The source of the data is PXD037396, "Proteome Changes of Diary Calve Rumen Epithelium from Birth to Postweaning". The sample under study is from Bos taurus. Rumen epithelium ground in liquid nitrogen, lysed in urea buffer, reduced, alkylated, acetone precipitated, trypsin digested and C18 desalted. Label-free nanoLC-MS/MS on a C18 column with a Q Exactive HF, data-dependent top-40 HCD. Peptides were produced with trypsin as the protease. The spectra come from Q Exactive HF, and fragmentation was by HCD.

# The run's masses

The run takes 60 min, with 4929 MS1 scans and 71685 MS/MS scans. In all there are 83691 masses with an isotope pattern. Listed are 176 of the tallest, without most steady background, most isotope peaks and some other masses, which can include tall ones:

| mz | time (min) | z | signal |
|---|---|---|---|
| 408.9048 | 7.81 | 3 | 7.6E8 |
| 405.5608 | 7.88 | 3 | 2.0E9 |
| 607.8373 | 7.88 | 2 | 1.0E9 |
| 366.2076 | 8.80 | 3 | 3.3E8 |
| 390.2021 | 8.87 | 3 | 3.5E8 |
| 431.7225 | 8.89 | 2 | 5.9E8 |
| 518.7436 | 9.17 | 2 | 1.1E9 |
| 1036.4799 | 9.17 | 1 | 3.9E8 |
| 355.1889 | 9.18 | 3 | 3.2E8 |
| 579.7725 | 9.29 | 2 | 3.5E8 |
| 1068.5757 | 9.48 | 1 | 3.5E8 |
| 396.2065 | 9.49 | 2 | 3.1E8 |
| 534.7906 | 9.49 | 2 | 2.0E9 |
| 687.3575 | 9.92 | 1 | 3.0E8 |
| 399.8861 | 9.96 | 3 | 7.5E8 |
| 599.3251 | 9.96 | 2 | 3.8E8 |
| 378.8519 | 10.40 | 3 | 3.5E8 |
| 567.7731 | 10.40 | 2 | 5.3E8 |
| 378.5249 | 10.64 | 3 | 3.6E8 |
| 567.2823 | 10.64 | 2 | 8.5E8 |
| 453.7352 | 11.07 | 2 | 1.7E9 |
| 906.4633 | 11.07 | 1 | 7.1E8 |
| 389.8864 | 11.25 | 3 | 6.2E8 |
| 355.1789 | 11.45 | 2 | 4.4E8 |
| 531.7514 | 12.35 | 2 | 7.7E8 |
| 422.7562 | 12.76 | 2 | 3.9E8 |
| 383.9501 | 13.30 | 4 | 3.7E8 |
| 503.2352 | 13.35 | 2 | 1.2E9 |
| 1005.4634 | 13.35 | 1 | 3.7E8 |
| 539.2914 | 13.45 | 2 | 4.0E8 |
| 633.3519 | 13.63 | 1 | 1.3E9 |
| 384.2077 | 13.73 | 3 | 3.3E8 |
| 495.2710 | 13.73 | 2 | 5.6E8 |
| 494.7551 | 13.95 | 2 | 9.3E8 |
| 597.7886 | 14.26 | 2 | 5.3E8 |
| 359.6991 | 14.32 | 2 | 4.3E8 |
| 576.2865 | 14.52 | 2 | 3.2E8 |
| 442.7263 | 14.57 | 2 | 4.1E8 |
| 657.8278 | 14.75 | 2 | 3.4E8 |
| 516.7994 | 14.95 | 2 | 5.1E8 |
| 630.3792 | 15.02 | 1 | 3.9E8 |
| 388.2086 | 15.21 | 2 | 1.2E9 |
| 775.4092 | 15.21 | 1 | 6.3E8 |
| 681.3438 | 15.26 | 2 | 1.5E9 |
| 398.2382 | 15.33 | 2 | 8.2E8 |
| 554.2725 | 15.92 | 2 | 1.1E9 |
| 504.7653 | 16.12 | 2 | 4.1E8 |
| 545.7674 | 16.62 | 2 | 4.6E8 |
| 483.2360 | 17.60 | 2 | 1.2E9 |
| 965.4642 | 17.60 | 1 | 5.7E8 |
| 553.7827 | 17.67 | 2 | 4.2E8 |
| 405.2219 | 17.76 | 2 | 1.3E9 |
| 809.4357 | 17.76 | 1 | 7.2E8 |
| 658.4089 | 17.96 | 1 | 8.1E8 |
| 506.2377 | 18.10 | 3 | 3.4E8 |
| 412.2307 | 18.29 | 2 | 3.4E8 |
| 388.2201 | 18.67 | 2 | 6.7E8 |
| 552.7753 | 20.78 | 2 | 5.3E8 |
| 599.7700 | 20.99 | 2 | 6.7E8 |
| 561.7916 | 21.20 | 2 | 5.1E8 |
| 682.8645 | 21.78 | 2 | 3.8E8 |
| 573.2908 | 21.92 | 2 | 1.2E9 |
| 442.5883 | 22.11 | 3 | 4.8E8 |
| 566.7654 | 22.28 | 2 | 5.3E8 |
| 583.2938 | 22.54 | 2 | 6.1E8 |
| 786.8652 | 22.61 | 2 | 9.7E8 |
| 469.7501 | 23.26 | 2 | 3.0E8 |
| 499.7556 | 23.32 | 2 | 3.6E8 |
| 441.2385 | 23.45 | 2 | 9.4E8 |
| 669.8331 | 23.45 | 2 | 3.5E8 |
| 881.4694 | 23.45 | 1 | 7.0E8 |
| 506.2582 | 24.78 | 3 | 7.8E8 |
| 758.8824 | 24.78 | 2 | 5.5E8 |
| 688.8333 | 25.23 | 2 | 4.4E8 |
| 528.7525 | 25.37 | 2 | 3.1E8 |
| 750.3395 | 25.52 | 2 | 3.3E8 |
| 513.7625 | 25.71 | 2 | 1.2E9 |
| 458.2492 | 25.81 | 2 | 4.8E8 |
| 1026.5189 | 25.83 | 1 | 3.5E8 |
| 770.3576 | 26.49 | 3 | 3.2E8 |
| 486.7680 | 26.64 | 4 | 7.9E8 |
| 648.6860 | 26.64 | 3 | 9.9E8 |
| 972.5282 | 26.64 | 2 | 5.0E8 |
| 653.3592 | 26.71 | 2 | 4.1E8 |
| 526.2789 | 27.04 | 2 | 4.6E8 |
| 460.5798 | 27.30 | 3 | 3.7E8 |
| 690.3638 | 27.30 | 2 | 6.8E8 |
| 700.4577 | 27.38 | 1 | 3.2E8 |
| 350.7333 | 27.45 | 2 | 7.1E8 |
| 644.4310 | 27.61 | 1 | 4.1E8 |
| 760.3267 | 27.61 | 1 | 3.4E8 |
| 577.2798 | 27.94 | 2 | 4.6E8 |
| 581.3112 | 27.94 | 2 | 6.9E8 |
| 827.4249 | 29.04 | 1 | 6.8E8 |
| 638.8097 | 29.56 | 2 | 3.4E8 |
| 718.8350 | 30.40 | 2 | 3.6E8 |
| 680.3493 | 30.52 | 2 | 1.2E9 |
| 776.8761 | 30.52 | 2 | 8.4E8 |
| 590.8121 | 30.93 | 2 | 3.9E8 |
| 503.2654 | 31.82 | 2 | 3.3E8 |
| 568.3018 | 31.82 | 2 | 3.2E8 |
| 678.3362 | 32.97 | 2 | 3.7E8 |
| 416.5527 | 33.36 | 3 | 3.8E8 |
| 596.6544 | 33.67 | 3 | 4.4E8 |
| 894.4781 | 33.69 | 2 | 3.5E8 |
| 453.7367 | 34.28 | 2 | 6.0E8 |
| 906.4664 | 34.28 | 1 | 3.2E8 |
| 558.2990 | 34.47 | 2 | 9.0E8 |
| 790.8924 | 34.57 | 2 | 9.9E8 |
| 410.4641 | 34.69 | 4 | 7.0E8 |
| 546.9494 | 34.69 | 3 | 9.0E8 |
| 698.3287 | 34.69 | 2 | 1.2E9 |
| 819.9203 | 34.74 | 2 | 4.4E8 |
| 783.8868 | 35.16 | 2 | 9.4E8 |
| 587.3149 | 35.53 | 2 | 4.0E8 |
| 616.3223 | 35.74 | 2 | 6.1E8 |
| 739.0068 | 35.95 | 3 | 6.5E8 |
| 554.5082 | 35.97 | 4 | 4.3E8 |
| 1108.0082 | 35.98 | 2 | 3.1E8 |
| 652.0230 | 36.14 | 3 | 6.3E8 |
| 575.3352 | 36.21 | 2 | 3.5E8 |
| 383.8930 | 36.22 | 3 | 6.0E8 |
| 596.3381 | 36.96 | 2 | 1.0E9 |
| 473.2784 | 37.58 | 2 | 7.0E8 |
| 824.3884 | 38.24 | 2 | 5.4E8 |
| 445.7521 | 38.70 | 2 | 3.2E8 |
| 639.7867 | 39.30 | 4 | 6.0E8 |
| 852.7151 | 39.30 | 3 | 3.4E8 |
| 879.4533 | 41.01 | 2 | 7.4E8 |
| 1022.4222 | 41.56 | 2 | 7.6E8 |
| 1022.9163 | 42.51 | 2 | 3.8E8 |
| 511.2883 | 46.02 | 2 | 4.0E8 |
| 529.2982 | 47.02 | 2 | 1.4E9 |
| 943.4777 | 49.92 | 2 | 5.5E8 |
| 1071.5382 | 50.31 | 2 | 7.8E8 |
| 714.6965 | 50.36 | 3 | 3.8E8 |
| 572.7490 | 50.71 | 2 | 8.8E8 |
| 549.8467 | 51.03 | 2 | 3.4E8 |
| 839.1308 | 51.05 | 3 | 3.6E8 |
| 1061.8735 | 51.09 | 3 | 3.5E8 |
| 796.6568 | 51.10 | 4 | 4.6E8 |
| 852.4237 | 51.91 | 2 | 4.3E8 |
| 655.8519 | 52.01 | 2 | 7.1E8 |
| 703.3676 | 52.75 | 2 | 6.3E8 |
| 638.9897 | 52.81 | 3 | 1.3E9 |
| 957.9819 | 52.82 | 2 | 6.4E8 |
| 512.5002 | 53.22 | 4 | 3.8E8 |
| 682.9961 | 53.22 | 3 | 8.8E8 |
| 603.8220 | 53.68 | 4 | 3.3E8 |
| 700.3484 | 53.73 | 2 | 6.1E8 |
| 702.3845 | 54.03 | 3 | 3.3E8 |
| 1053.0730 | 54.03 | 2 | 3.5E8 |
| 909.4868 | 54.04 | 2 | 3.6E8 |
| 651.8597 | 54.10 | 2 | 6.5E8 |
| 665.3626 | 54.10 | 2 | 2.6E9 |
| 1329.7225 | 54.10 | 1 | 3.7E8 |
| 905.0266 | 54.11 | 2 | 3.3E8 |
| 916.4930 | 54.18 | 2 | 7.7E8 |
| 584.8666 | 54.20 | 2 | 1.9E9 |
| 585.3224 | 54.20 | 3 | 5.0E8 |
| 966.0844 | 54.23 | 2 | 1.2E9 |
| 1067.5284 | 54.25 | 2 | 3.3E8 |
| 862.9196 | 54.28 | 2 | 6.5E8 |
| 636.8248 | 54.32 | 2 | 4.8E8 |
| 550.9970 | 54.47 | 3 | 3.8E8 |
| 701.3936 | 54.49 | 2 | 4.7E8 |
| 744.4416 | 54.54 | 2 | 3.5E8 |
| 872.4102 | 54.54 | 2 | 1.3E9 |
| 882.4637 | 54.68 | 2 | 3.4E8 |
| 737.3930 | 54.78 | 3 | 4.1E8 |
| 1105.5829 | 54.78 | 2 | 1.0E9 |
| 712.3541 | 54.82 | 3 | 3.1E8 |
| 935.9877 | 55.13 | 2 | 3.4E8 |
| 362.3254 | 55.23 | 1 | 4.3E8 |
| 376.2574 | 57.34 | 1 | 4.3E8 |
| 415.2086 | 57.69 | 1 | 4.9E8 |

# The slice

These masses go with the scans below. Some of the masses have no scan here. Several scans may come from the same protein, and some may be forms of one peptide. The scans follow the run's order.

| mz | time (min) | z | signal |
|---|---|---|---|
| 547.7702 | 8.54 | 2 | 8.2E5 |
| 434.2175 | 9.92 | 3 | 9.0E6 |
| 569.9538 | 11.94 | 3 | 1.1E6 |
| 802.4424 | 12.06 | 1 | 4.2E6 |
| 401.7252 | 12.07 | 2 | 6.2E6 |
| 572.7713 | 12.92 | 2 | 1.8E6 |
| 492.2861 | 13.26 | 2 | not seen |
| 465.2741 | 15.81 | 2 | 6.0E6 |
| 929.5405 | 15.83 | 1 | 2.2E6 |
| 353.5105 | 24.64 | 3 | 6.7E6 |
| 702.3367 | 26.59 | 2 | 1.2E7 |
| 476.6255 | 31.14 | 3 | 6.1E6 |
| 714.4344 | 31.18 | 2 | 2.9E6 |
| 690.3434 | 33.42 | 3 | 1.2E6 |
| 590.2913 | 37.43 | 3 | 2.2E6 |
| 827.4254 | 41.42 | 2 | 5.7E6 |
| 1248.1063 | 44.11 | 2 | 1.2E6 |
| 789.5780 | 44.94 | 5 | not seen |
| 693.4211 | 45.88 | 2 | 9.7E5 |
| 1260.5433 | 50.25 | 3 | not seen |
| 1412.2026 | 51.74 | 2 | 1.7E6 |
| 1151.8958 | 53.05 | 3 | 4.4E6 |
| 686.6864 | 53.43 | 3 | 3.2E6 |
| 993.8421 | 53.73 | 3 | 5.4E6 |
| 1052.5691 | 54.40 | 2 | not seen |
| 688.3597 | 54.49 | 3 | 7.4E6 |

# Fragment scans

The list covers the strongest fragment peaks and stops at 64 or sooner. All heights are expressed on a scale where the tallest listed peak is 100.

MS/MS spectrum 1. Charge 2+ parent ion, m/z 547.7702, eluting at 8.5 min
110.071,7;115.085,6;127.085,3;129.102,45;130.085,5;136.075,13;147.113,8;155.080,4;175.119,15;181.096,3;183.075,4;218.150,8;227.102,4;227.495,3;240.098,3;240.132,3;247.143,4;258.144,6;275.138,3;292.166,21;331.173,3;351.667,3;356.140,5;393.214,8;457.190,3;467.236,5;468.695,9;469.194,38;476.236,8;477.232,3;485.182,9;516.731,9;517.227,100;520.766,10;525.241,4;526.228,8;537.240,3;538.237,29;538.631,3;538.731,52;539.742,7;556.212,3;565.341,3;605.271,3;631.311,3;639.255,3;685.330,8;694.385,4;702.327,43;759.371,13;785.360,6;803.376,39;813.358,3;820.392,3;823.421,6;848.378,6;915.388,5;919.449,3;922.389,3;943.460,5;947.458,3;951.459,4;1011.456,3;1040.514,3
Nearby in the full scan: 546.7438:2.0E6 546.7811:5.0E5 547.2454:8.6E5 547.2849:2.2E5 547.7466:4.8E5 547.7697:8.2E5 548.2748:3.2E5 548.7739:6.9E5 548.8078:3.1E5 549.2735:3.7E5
Match: YKTPEEEAK [0.99]
Protein: Collagen alpha-1(XII) chain (COL12A1, F1N401)
Peak identities: 129.102: y1-18, 130.085: y1-17, 136.075: immonium Y, 147.113: y1, 218.150: y2, 275.138: b2-17, 292.166: b2, 351.667: y6^2, 393.214: b3, 457.190: int TPEE, 476.236: y4, 605.271: y5, 702.327: y6, 785.360: y7-18, 803.376: y7

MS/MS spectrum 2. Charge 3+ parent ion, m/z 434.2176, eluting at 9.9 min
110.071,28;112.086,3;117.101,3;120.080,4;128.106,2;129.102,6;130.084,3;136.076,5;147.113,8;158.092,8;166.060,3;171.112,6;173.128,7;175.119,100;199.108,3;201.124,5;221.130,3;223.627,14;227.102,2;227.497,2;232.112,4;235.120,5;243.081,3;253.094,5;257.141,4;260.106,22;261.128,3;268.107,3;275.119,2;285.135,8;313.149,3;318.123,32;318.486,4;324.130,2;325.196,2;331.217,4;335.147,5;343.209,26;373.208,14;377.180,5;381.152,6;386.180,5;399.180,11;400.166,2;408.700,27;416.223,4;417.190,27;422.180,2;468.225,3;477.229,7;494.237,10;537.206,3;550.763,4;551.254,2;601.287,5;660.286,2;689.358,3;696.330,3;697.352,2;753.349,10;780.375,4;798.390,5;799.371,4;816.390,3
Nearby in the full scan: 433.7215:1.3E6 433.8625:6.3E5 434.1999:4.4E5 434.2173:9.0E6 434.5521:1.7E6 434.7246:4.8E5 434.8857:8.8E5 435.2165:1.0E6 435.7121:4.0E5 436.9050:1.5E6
Match: VTFHPTGDDRR [0.99]
Protein: Collagen alpha-1(XII) chain (COL12A1, F1N401)
Peak identities: 110.071: immonium H, 112.086: immonium R-17, 120.080: immonium F, 158.092: y1-17, 171.112: int PT-28, 173.128: a2, 175.119: y1, 199.108: int PT, 201.124: b2, 223.627: y3^2, 235.120: int HP, 257.141: int FH-28, 285.135: int FH, 318.486: y8^3, 331.217: y2, 386.180: int TFH, 408.700: y7^2, 468.225: y8-18^2, 477.229: y8^2, 550.763: y9^2, 601.287: y10^2, 798.390: y7-18, 799.371: y7-17, 816.390: y7

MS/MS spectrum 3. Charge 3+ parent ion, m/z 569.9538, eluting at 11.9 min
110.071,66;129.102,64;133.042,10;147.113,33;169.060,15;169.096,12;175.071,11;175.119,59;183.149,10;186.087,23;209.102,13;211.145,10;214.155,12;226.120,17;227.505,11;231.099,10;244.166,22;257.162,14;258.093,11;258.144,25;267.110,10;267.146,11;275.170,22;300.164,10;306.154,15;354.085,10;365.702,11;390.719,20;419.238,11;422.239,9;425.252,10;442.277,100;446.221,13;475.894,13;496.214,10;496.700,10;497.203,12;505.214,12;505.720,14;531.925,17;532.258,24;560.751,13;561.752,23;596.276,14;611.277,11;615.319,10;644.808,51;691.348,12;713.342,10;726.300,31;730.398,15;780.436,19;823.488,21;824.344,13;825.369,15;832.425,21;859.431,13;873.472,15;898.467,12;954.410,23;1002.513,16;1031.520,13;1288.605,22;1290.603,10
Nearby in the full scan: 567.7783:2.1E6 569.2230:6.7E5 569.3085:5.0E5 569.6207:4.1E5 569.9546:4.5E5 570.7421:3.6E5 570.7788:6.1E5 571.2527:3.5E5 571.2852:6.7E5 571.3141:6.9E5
Match: LPAHPC[Carbamidomethyl]ATEC[Carbamidomethyl]KPAVR selected as M+1 [0.99]
Protein: Keratin 36 (KRT36, F1MI98) (or a close relative)
Peak identities: 110.071: immonium H, 133.042: immonium C(cam), 175.119: y1, 183.149: a2, 211.145: b2, 257.162: y2-17, 306.154: int PAH, 365.702: y6^2, 419.238: b4, 425.252: y4-17, 442.277: y4, 475.894: y12^3, 531.925: y14^3, 532.258: y14^3+i, 596.276: y10^2, 644.808: y11^2, 713.342: y12^2, 730.398: y6, 859.431: y7, 1031.520: y9, 1288.605: y11

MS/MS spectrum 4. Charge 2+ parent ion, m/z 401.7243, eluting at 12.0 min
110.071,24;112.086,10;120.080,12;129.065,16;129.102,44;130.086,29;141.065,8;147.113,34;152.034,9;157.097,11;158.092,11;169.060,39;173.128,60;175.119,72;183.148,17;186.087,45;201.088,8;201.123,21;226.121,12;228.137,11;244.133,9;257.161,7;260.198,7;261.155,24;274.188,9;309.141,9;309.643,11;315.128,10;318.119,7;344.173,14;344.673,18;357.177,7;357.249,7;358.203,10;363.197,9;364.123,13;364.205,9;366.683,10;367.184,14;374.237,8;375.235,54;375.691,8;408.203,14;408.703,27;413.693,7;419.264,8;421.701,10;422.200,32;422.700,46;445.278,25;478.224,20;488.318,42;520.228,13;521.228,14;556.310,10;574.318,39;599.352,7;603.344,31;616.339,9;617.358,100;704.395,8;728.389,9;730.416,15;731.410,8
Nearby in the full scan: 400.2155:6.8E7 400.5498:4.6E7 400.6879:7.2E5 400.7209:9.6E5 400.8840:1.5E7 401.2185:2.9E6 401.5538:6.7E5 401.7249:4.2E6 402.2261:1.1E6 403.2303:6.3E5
Match: GQEITVR [0.98]
Protein: Collagen alpha-1(XII) chain (COL12A1, F1N401)
Peak identities: 112.086: immonium R-17, 158.092: a2, 169.060: b2-17, 175.119: y1, 186.087: b2, 257.161: y2-17, 274.188: y2, 315.128: b3, 358.203: y3-17, 364.205: y6-18^2, 375.235: y3, 488.318: y4, 599.352: y5-18, 617.358: y5, 728.389: y6-17

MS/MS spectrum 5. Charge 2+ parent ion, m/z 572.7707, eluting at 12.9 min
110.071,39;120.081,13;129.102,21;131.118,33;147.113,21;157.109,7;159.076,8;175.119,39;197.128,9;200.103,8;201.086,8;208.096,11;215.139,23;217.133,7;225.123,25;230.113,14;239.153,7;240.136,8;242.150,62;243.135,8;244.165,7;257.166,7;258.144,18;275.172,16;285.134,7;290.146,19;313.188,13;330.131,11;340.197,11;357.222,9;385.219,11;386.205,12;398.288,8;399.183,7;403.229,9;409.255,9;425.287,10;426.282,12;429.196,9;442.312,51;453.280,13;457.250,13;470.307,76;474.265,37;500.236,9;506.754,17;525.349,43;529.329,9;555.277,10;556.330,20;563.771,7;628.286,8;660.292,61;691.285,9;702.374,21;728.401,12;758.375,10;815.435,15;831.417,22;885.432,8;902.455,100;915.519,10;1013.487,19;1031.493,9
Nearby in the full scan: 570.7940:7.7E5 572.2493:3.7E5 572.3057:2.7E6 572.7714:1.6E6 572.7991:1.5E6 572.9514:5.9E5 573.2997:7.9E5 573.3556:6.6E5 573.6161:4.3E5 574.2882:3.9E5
Relative to scan 2, this peptide measures about 156.10 Da lighter. Recurring here: scan 2's y1. Moved by the same mass, divided by the ion's charge: scan 2's y7 to 660.292 (y6 here), y8^2 to 399.183 (y7^2 here).
Match: VTFHPTGDDR [0.90]
Protein: Collagen alpha-1(XII) chain (COL12A1, F1N401)
Peak identities: 110.071: immonium H, 120.081: immonium F, 157.109: y1-18, 175.119: y1, 290.146: y2, 399.183: y7^2, 563.771: prec-18^2, 660.292: y6

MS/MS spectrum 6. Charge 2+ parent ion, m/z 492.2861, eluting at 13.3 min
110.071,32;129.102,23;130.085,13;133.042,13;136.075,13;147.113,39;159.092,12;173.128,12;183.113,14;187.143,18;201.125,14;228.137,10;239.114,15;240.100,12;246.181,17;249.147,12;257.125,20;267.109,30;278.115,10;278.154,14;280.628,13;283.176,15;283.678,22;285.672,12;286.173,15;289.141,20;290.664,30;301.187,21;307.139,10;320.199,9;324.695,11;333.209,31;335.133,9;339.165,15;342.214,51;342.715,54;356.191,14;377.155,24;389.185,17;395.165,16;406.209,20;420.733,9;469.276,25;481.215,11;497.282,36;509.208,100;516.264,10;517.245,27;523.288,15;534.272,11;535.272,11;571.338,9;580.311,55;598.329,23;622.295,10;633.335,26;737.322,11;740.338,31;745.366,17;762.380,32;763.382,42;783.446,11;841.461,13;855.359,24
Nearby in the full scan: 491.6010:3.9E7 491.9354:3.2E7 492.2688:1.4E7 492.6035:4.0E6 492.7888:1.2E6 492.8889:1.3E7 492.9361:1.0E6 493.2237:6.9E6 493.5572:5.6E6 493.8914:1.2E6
Match: VTWKPAPGK [0.98]
Protein: Collagen alpha-1(XII) chain (COL12A1, F1N401)
Peak identities: 129.102: y1-18, 130.085: y1-17, 147.113: y1, 159.092: immonium W, 173.128: a2, 183.113: b2-18, 201.125: b2, 249.147: b4-18^2, 283.176: y3-18, 301.187: y3, 469.276: y5, 497.282: b4-18, 783.446: y7
Probable second peptide in the scan: RKPDTIEVQQMK (3+, m/z 491.60): 278.154: y2, 406.209: y3, 534.272: y4, 598.329: b5, 633.335: y5, 762.380: y6

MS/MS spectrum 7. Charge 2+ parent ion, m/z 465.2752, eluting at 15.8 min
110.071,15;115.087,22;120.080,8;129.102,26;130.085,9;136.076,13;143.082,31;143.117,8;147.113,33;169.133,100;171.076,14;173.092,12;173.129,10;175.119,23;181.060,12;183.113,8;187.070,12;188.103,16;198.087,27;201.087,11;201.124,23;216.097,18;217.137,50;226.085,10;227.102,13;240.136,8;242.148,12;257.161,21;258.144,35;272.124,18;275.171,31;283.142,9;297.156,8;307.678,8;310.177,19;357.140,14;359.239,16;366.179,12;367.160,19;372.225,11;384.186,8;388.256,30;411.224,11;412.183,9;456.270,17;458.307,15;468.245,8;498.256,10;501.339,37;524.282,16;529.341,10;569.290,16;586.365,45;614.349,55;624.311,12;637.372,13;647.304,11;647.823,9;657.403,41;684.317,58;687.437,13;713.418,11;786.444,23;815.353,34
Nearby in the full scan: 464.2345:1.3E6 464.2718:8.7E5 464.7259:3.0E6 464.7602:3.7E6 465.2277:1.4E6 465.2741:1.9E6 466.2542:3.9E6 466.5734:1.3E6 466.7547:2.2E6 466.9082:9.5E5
Match: QNSVLLQK [0.99]
Protein: Collagen alpha-1(XII) chain (COL12A1, F1N401)
Peak identities: 129.102: y1-18, 130.085: y1-17, 147.113: y1, 226.085: b2-17, 257.161: y2-18, 258.144: y2-17, 275.171: y2, 388.256: y3, 412.183: b4-17, 456.270: prec-18^2, 501.339: y4, 524.282: b5-18, 637.372: b6-18, 687.437: y6
Probable second peptide in the scan: LMDASTYK (2+, m/z 464.73): 310.177: y2, 411.224: y3, 498.256: y4, 569.290: y5, 684.317: y6

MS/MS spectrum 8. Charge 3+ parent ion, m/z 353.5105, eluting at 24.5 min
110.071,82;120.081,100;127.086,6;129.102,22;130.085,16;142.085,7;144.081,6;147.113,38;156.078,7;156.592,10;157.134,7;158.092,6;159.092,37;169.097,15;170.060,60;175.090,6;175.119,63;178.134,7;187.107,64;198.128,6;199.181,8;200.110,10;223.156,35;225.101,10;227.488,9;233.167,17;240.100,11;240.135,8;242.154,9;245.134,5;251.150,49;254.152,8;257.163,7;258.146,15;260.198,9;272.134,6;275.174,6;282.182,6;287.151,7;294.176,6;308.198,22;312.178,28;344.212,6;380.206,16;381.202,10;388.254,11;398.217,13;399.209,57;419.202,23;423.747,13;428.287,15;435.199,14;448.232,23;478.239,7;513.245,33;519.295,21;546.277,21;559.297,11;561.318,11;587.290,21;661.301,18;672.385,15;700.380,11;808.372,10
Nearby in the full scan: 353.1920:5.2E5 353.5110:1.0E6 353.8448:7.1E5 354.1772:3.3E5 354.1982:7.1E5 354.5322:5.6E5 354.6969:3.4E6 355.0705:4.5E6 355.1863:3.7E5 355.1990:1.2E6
Match: HLFDFSHR [0.99]
Protein: Galectin-4 (LGALS4, Q3T0D6)
Peak identities: 110.071: immonium H, 120.081: immonium F, 156.592: y2^2, 158.092: y1-17, 175.119: y1, 200.110: y3^2, 223.156: a2, 251.150: b2, 312.178: y2, 380.206: b3-18, 381.202: y3-18, 398.217: b3, 399.209: y3, 513.245: b4, 546.277: y4, 661.301: y5, 808.372: y6

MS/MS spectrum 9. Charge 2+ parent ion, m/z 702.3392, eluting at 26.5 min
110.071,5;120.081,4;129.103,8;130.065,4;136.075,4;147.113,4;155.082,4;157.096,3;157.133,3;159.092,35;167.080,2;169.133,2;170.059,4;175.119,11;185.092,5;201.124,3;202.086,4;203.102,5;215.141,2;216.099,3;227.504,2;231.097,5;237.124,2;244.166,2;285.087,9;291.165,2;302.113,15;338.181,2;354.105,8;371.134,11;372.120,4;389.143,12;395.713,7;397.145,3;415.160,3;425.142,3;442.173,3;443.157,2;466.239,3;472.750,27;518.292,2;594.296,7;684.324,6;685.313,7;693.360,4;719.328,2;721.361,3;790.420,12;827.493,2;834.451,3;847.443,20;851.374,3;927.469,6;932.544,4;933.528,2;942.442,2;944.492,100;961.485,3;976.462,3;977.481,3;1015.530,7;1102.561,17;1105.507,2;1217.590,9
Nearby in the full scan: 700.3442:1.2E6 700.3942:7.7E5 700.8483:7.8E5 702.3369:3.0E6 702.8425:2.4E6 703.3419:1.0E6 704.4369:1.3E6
Match: WDSAPGPVQQYR [0.99]
Protein: Collagen alpha-1(XII) chain (COL12A1, F1N401)
Peak identities: 136.075: immonium Y, 155.082: int PG, 159.092: immonium W, 175.119: y1, 302.113: b2, 338.181: y2, 371.134: b3-18, 389.143: b3, 395.713: y6^2, 442.173: b4-18, 466.239: y3, 472.750: y8^2, 594.296: y4, 693.360: y5, 790.420: y6, 847.443: y7, 927.469: y8-17, 944.492: y8, 1015.530: y9, 1102.561: y10, 1217.590: y11

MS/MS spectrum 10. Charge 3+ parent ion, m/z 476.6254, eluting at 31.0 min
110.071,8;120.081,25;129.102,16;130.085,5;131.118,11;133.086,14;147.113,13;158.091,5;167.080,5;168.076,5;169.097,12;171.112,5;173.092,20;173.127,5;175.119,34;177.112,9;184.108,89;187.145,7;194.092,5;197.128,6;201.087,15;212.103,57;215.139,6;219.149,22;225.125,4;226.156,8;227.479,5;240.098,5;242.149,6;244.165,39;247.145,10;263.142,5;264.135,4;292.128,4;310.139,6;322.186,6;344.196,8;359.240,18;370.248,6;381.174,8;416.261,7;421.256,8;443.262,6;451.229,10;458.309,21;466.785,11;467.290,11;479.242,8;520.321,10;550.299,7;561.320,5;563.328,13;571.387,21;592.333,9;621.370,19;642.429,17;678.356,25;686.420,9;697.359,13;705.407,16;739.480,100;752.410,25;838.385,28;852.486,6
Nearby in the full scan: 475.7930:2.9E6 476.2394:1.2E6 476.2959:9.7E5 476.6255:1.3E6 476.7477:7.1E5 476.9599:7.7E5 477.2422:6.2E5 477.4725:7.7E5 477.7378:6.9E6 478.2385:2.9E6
Match: LQGITTKPVFVPK [0.90]
Protein: E3 ubiquitin/ISG15 ligase TRIM25 (TRIM25, A6QLA8)
Peak identities: 120.081: immonium F, 129.102: y1-18, 130.085: y1-17, 147.113: y1, 225.125: b2-17, 226.156: y2-18, 242.149: b2, 244.165: y2, 686.420: y6

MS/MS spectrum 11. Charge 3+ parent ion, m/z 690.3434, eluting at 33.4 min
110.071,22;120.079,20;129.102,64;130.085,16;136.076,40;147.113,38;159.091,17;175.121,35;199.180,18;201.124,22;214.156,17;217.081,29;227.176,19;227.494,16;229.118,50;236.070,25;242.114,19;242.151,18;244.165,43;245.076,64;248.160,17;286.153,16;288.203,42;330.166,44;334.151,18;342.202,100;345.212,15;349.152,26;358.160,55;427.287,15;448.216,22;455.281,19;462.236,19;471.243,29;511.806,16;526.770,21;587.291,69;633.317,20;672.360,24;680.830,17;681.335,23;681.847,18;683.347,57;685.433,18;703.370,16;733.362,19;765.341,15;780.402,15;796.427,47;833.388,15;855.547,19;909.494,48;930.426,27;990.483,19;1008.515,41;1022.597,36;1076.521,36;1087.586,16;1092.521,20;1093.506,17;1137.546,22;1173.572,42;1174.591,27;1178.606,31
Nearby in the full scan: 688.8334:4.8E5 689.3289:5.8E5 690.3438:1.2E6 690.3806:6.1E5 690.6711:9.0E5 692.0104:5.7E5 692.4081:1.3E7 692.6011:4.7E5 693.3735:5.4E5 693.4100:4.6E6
Match: GDKFWVYPPEKGEEYPK [0.90]
Protein: Hemopexin (HPX, Q3SZV7)
Peak identities: 120.079: immonium F, 129.102: y1-18, 130.085: y1-17, 136.076: immonium Y, 147.113: y1, 159.091: immonium W, 244.165: y2, 448.216: b4, 587.291: y10^2, 733.362: b6, 1076.521: y9, 1173.572: y10

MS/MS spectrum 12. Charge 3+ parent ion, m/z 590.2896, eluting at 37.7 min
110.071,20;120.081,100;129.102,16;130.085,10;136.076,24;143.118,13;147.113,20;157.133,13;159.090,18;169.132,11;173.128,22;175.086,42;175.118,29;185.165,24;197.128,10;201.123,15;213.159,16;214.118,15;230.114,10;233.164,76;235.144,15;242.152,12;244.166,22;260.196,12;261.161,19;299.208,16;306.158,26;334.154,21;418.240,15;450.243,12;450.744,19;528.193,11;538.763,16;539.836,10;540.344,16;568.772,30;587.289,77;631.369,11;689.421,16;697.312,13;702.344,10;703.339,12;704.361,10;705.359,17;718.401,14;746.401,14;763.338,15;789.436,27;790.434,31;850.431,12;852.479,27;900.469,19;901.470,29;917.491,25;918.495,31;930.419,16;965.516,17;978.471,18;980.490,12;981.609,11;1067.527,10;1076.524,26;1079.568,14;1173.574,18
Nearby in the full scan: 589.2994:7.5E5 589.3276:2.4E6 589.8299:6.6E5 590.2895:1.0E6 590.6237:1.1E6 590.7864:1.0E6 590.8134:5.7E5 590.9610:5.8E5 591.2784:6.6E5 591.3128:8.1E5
Compared with scan 11, this peptide measures about 300.16 Da lighter. The peaks in common include scan 11's y1, y2, y9, y10 and y10^2.
Match: FWVYPPEKGEEYPK [0.90]
Protein: Hemopexin (HPX, Q3SZV7)
Peak identities: 120.081: immonium F, 129.102: y1-18, 130.085: y1-17, 136.076: immonium Y, 147.113: y1, 159.090: immonium W, 244.166: y2, 306.158: a2, 334.154: b2, 538.763: y9^2, 587.289: y10^2, 850.431: y7, 1076.524: y9, 1173.574: y10
Probable second peptide in the scan: FLQASEELLK (2+, m/z 589.33): 260.196: y2, 261.161: b2, 631.369: y5, 718.401: y6, 789.436: y7, 917.491: y8

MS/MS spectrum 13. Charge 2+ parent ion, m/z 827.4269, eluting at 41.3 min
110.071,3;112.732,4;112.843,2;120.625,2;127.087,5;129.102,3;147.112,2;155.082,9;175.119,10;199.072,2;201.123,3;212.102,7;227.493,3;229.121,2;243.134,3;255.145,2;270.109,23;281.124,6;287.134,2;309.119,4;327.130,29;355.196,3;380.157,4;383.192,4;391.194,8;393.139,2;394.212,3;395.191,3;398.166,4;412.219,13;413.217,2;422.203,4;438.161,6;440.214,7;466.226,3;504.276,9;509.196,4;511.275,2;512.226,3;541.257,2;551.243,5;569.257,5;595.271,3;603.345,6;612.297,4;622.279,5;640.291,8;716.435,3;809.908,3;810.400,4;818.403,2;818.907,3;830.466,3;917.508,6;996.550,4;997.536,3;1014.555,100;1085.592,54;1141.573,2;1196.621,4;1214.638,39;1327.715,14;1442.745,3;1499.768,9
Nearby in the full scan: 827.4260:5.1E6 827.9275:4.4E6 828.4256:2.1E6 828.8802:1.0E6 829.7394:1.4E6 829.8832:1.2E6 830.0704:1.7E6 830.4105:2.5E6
Match: GPGDLEAPSNLVLSER [0.99]
Protein: Collagen alpha-1(XII) chain (COL12A1, F1N401)
Peak identities: 127.087: a2, 155.082: b2, 175.119: y1, 201.123: int LS, 212.102: b3, 243.134: int LE, 270.109: int PGD, 287.134: y2-17, 309.119: b4-18, 327.130: b4, 383.192: int PGDL, 391.194: y3, 412.219: a5, 422.203: b5-18, 440.214: b5, 504.276: y4, 551.243: b6-18, 569.257: b6, 603.345: y5, 612.297: a7, 622.279: b7-18, 640.291: b7, 716.435: y6, 818.907: prec-17^2, 830.466: y7, 917.508: y8, 996.550: y9-18, 997.536: y9-17, 1014.555: y9, 1085.592: y10, 1196.621: y11-18, 1214.638: y11, 1327.715: y12, 1442.745: y13, 1499.768: y14

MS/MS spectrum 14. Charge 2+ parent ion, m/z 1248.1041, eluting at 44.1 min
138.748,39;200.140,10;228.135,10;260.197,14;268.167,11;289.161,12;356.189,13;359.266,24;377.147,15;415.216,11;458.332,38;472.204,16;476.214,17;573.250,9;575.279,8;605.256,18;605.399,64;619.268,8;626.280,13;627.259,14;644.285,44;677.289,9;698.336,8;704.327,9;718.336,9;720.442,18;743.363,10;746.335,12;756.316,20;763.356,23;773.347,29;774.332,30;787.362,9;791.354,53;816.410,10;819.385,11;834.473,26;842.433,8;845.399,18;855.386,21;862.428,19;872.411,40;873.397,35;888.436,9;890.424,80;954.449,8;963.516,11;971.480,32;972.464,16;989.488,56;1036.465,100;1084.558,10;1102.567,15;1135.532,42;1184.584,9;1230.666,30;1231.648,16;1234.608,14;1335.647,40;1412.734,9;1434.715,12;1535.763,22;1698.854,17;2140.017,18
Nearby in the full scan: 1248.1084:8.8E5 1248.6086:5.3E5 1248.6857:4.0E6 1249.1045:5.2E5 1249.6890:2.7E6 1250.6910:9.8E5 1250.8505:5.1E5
Match: NLQPDTQYTVTVVPVYSEGDGGR [0.99]
Protein: Collagen alpha-1(XII) chain (COL12A1, F1N401)
Peak identities: 200.140: a2, 228.135: b2, 289.161: y3, 356.189: b3, 605.256: int PDTQY, 677.289: y7, 1036.465: y10, 1135.532: y11, 1234.608: y12, 1335.647: y13, 1434.715: y14, 1535.763: y15, 2140.017: y20

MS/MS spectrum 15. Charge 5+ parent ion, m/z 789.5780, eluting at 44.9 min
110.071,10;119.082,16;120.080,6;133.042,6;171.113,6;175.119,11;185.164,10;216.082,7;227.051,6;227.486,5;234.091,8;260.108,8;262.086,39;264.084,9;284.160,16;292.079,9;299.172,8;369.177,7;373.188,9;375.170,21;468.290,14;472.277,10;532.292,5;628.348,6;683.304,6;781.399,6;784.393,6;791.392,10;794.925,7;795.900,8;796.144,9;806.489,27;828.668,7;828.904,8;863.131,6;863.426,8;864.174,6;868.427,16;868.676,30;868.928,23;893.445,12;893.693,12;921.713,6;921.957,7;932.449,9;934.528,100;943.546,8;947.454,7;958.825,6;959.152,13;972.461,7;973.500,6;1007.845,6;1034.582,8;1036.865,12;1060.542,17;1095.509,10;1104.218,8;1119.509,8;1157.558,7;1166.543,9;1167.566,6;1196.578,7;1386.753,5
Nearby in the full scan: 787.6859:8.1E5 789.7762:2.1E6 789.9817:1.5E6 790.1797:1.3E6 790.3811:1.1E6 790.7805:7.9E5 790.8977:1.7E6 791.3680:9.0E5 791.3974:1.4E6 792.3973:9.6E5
Match: TC[Carbamidomethyl]LVC[Carbamidomethyl]MASFC[Carbamidomethyl]QEHLRPHLDSPAFQDHPLQPPVR [0.90]
Protein: E3 ubiquitin/ISG15 ligase TRIM25 (TRIM25, A6QLA8)
Peak identities: 110.071: immonium H, 120.080: immonium F, 133.042: immonium C(cam), 175.119: y1, 234.091: a2, 262.086: b2, 375.170: b3, 468.290: y4, 472.277: y8^2, 794.925: y14^2, 806.489: y7, 943.546: y8, 958.825: y24^3, 959.152: y24^3+i, 1007.845: y25^3, 1036.865: y26^3, 1060.542: y27^3, 1104.218: y28^3, 1157.558: y29^3, 1386.753: y12-18

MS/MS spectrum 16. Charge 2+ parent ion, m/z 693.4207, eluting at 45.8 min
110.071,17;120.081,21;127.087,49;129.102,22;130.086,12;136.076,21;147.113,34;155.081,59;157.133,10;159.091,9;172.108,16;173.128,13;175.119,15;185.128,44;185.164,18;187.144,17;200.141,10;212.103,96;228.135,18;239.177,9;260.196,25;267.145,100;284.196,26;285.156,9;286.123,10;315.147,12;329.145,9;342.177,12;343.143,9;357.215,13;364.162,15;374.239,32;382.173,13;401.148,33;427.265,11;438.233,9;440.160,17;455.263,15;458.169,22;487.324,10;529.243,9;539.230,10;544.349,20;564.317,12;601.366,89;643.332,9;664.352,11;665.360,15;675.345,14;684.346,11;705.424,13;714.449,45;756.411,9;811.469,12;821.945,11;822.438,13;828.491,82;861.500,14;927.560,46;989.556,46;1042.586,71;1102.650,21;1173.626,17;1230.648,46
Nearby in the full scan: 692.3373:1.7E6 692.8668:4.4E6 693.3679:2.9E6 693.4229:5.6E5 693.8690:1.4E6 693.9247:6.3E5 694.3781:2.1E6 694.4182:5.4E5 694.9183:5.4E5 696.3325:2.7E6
Match: IAVIGAGVSGLTSIK [0.99]
Protein: Flavin-containing monooxygenase 5 (FMO5, A6QLN7)
Peak identities: 129.102: y1-18, 130.086: y1-17, 147.113: y1, 157.133: a2, 185.128: b2, 228.135: int AGV, 260.196: y2, 284.196: b3, 285.156: int GAGV, 357.215: int VSGL, 601.366: y13^2, 705.424: y7, 861.500: y9, 989.556: y11, 1102.650: y12
Probable second peptide in the scan: GPGMDVNLGGLNLK (2+, m/z 692.87): 155.081: b2, 212.103: b3, 343.143: b4, 374.239: y3, 458.169: b5, 487.324: y4, 544.349: y5, 714.449: y7, 828.491: y8, 927.560: y9, 1042.586: y10, 1173.626: y11, 1230.648: y12

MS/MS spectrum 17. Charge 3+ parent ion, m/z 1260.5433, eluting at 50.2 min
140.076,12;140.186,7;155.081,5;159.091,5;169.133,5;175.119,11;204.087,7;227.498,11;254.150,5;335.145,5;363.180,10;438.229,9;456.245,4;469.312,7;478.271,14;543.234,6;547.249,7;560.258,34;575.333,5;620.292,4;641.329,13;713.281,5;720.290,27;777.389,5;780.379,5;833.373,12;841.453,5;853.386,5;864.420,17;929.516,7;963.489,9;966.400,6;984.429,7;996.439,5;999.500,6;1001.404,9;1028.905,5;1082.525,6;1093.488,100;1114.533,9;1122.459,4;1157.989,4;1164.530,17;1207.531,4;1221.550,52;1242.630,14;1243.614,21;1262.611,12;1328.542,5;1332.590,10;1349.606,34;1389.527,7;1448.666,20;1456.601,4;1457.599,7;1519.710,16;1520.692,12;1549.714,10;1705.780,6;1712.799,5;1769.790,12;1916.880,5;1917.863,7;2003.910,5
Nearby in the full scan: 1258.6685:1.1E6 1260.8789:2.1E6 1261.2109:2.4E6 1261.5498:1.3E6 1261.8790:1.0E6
Match: GPVTTPC[Carbamidomethyl]GHNFC[Carbamidomethyl]GAC[Carbamidomethyl]LDETWAVQGAPYLC[Carbamidomethyl]PQC[Carbamidomethyl]R [0.99]
Protein: E3 ubiquitin/ISG15 ligase TRIM25 (TRIM25, A6QLA8)
Peak identities: 155.081: b2, 159.091: immonium W, 175.119: y1, 254.150: b3, 335.145: y2, 438.229: b5-18, 456.245: b5, 543.234: y4-17, 547.249: y8^2, 560.258: y4, 713.281: int PC[Carbamidomethyl]GHNF, 720.290: y5, 833.373: y6, 853.386: y14^2, 996.439: y7, 1028.905: b19-18^2, 1093.488: y8, 1122.459: b20-17^2, 1164.530: y9, 1221.550: y10, 1328.542: b12, 1332.590: y11-17, 1349.606: y11, 1448.666: y12, 1456.601: b14, 1457.599: b14+i, 1519.710: y13, 1705.780: y14, 1917.863: y16-18

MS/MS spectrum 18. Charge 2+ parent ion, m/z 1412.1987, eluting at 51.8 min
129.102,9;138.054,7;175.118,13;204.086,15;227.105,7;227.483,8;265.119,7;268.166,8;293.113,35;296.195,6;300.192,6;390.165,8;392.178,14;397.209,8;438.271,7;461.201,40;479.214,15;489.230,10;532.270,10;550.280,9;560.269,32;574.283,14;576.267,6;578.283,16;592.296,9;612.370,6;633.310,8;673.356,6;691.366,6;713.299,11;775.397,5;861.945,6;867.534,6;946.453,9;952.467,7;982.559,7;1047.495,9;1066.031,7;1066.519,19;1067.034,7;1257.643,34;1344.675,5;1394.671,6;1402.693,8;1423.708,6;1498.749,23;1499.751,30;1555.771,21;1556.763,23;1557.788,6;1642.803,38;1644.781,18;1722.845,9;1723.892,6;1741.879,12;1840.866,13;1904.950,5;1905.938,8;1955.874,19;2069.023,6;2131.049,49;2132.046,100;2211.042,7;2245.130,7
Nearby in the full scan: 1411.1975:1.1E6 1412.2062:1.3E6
Match: YEVSVIPEYVSGPGSPLTGNAATEEVR selected as M+2 [0.99]
Protein: Collagen alpha-1(XII) chain (COL12A1, F1N401)
Peak identities: 175.118: y1, 227.105: int PE, 265.119: a2, 293.113: b2, 300.192: int SVI, 390.165: int PEY, 392.178: b3, 461.201: b4-18, 479.214: b4, 532.270: y4, 560.269: b5-18, 576.267: int PEYVS, 578.283: b5, 633.310: y5, 673.356: b6-18, 691.366: b6, 775.397: y7, 946.453: y9, 1047.495: y10, 1066.031: y21^2, 1257.643: y12, 1344.675: y13, 1402.693: prec-17^2, 1498.749: y15, 1499.751: y15+i, 1555.771: y16, 1556.763: y16+i, 1642.803: y17, 1723.892: y18-18, 1741.879: y18, 1904.950: y19, 1905.938: y19+i, 2131.049: y21, 2132.046: y21+i

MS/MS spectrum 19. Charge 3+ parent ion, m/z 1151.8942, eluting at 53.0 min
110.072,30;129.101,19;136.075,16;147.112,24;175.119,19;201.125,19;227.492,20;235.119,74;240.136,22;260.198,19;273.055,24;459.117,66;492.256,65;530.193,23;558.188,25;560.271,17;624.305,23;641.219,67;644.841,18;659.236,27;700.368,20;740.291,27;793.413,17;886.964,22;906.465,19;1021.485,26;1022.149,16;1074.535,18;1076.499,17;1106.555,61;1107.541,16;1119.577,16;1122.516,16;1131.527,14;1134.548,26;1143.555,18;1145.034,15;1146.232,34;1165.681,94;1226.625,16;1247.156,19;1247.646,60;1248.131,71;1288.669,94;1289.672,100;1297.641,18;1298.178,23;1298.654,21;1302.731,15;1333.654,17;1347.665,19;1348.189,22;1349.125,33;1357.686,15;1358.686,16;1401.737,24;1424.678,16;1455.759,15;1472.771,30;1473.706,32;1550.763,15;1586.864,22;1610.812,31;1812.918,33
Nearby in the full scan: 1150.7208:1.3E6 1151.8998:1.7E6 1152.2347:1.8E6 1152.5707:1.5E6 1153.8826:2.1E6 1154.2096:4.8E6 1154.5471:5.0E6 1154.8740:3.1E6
Match: HPPEDGKPNYLNC[Carbamidomethyl]YVYGFHPPQIEIDLLK [0.60]; something unlisted [0.40]
Protein: Beta-2-microglobulin (B2M, P01888), if the peptide is right
Peak identities: 110.072: immonium H, 129.101: y1-18, 136.075: immonium Y, 147.112: y1, 235.119: b2, 260.198: y2, 1076.499: b18^2, 1145.034: b19^2, 1146.232: prec-17^3, 1165.681: y10, 1298.654: y21^2, 1302.731: y11

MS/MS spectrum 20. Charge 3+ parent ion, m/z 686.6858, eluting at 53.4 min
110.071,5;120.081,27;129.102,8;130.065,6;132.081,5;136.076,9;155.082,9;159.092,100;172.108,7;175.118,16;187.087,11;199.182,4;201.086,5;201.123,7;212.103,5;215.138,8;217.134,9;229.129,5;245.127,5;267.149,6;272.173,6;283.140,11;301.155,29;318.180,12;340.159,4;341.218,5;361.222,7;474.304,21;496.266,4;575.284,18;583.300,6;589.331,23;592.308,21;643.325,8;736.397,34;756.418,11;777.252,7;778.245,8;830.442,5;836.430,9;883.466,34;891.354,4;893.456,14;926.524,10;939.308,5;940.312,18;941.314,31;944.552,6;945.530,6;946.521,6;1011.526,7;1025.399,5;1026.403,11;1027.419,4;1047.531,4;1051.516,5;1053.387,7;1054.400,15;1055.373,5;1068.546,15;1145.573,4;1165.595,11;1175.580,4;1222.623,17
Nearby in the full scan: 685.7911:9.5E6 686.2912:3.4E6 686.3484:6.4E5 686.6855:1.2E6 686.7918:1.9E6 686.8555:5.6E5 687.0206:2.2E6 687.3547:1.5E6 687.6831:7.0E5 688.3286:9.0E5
Match: KVSYNPFGPGQFFDLSVR [0.99]
Protein: Galectin-4 (LGALS4, Q3T0D6)
Peak identities: 120.081: immonium F, 136.076: immonium Y, 155.082: int GP, 172.108: y3-18^2, 175.118: y1, 201.123: int LS, 212.103: int NP, 217.134: int PF-28, 245.127: int PF, 283.140: int PGQ, 340.159: int GPGQ, 361.222: y3, 474.304: y4, 575.284: b5-17, 583.300: y10^2, 589.331: y5, 592.308: b5, 736.397: y6, 836.430: b7, 883.466: y7, 893.456: b8, 1011.526: y8, 1047.531: b10, 1051.516: y9-17, 1068.546: y9, 1165.595: y10, 1175.580: b11, 1222.623: y11

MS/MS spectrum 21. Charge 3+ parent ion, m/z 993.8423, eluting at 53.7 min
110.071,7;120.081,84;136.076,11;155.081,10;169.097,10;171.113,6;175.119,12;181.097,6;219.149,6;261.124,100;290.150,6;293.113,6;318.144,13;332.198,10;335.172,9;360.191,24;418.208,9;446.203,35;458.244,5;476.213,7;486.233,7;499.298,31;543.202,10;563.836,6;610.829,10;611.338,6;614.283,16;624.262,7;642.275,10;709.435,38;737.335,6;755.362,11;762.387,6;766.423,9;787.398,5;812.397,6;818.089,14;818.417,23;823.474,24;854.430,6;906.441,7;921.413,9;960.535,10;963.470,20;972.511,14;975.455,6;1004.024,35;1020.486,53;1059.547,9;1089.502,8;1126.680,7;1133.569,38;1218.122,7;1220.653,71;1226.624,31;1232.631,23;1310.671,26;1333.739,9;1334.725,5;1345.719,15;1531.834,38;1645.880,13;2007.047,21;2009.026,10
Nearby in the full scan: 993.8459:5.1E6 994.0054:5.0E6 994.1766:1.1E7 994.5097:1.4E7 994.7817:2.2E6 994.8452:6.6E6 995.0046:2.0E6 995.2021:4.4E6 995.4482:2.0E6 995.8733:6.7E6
Match: [Acetyl]-AFVPAPGYQPTYNPTLPYHNPIPGGLR [0.99]
Protein: Galectin-4 (LGALS4, Q3T0D6)
Peak identities: 110.071: immonium H, 120.081: immonium F, 136.076: immonium Y, 155.081: int PG, 169.097: int PA, 171.113: int GL, 175.119: y1, 261.124: b2, 318.144: int PGY, 332.198: a3, 360.191: b3, 446.203: int PGYQ, 476.213: int PTYN, 486.233: int PAPGY, 499.298: y5, 610.829: y11^2, 709.435: y7, 766.423: y14^2, 823.474: y8, 960.535: y9, 1004.024: y18^2, 1059.547: y19-17^2, 1218.122: y22-17^2, 1220.653: y11, 1226.624: y22^2, 1310.671: y24^2, 1333.739: y12, 1531.834: y14, 1645.880: y15, 2007.047: y18

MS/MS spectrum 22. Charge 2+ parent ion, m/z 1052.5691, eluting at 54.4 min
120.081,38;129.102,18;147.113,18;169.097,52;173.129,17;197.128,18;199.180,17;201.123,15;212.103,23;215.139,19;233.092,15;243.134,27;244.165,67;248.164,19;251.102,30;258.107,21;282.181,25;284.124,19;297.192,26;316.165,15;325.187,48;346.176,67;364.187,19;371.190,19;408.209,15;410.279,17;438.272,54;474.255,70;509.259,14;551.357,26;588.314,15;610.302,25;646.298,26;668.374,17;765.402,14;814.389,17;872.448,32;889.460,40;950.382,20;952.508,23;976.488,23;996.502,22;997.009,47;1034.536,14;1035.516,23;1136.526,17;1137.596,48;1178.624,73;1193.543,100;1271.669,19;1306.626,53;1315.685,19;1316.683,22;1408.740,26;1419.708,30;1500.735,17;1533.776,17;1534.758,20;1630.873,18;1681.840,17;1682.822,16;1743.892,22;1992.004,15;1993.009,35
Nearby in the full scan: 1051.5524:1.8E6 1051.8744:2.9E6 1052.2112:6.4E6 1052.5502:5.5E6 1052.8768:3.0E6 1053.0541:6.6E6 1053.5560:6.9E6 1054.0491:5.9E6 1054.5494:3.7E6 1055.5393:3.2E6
Match: SLPADVIHTVIENLQPETK [0.90]
Protein: Collagen alpha-1(XII) chain (COL12A1, F1N401)
Peak identities: 129.102: y1-18, 147.113: y1, 173.129: a2, 201.123: b2, 248.164: y2, 474.255: y4, 952.508: y17^2, 1271.669: y11, 1408.740: y12, 1630.873: b15
Probable second peptide in the scan: LTFPGGLLIGC[Carbamidomethyl]SPGFMNVPK (2+, m/z 1053.05): 215.139: b2, 244.165: y2, 588.314: y5, 889.460: y8, 976.488: y9, 1136.526: y10, 1193.543: y11, 1306.626: y12, 1419.708: y13, 1743.892: y17, 1992.004: y19

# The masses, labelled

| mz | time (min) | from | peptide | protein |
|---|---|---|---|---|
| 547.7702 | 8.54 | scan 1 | YKTPEEEAK | COL12A1 |
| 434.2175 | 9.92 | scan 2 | VTFHPTGDDRR | COL12A1 |
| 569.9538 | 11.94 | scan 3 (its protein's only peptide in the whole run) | LPAHPC[Carbamidomethyl]ATEC[Carbamidomethyl]KPAVR selected as M+1 | KRT36 (or a close relative) (rests on one peptide) |
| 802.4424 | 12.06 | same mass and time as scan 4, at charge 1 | GQEITVR | COL12A1 |
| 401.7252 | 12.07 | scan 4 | GQEITVR | COL12A1 |
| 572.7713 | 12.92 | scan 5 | VTFHPTGDDR | COL12A1 |
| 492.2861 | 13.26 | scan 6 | VTWKPAPGK | COL12A1 |
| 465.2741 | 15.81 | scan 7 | QNSVLLQK | COL12A1 |
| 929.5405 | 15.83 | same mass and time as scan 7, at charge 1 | QNSVLLQK | COL12A1 |
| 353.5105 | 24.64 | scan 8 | HLFDFSHR | LGALS4 |
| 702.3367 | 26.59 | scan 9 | WDSAPGPVQQYR | COL12A1 |
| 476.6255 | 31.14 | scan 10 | LQGITTKPVFVPK | TRIM25 |
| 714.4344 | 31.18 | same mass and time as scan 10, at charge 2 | LQGITTKPVFVPK | TRIM25 |
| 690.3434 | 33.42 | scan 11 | GDKFWVYPPEKGEEYPK | HPX |
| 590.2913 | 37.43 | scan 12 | FWVYPPEKGEEYPK | HPX |
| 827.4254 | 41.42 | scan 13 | GPGDLEAPSNLVLSER | COL12A1 |
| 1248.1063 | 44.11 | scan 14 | NLQPDTQYTVTVVPVYSEGDGGR | COL12A1 |
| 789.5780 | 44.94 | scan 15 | TC[Carbamidomethyl]LVC[Carbamidomethyl]MASFC[Carbamidomethyl]QEHLRPHLDSPAFQDHPLQPPVR | TRIM25 |
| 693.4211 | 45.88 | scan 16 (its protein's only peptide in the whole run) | IAVIGAGVSGLTSIK | FMO5 (rests on one peptide) |
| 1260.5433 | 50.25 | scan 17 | GPVTTPC[Carbamidomethyl]GHNFC[Carbamidomethyl]GAC[Carbamidomethyl]LDETWAVQGAPYLC[Carbamidomethyl]PQC[Carbamidomethyl]R | TRIM25 |
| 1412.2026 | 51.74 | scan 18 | YEVSVIPEYVSGPGSPLTGNAATEEVR selected as M+2 | COL12A1 |
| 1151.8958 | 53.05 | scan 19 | HPPEDGKPNYLNC[Carbamidomethyl]YVYGFHPPQIEIDLLK (uncertain) | B2M, if the peptide is right |
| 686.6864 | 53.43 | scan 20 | KVSYNPFGPGQFFDLSVR | LGALS4 |
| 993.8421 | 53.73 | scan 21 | [Acetyl]-AFVPAPGYQPTYNPTLPYHNPIPGGLR | LGALS4 |
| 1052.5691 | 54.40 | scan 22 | SLPADVIHTVIENLQPETK | COL12A1 |
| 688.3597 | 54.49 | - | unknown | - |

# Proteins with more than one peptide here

- Scans 1, 2, 4, 5, 6, 7, 9, 13, 14, 18 and 22: 11 peptides of Collagen alpha-1(XII) chain (COL12A1, F1N401). These scans cover residues 788-814, 952-970, 1014-1022, 1119-1129, 1381-1396, 1600-1608, 1807-1814, 1904-1926, 1956-1967 and 2247-2253 of its 3065 residues.
- Scans 8, 20 and 21: 3 peptides of Galectin-4 (LGALS4, Q3T0D6). These scans cover residues 2-28, 271-288 and 302-309 of its 332 residues.
- Scans 10, 15 and 17: 3 peptides of E3 ubiquitin/ISG15 ligase TRIM25 (TRIM25, A6QLA8). These scans cover residues 22-54, 119-151 and 315-327 of its 631 residues.
- Scans 11 and 12: 2 peptides of Hemopexin (HPX, Q3SZV7). These scans cover residues 115-131 of its 459 residues.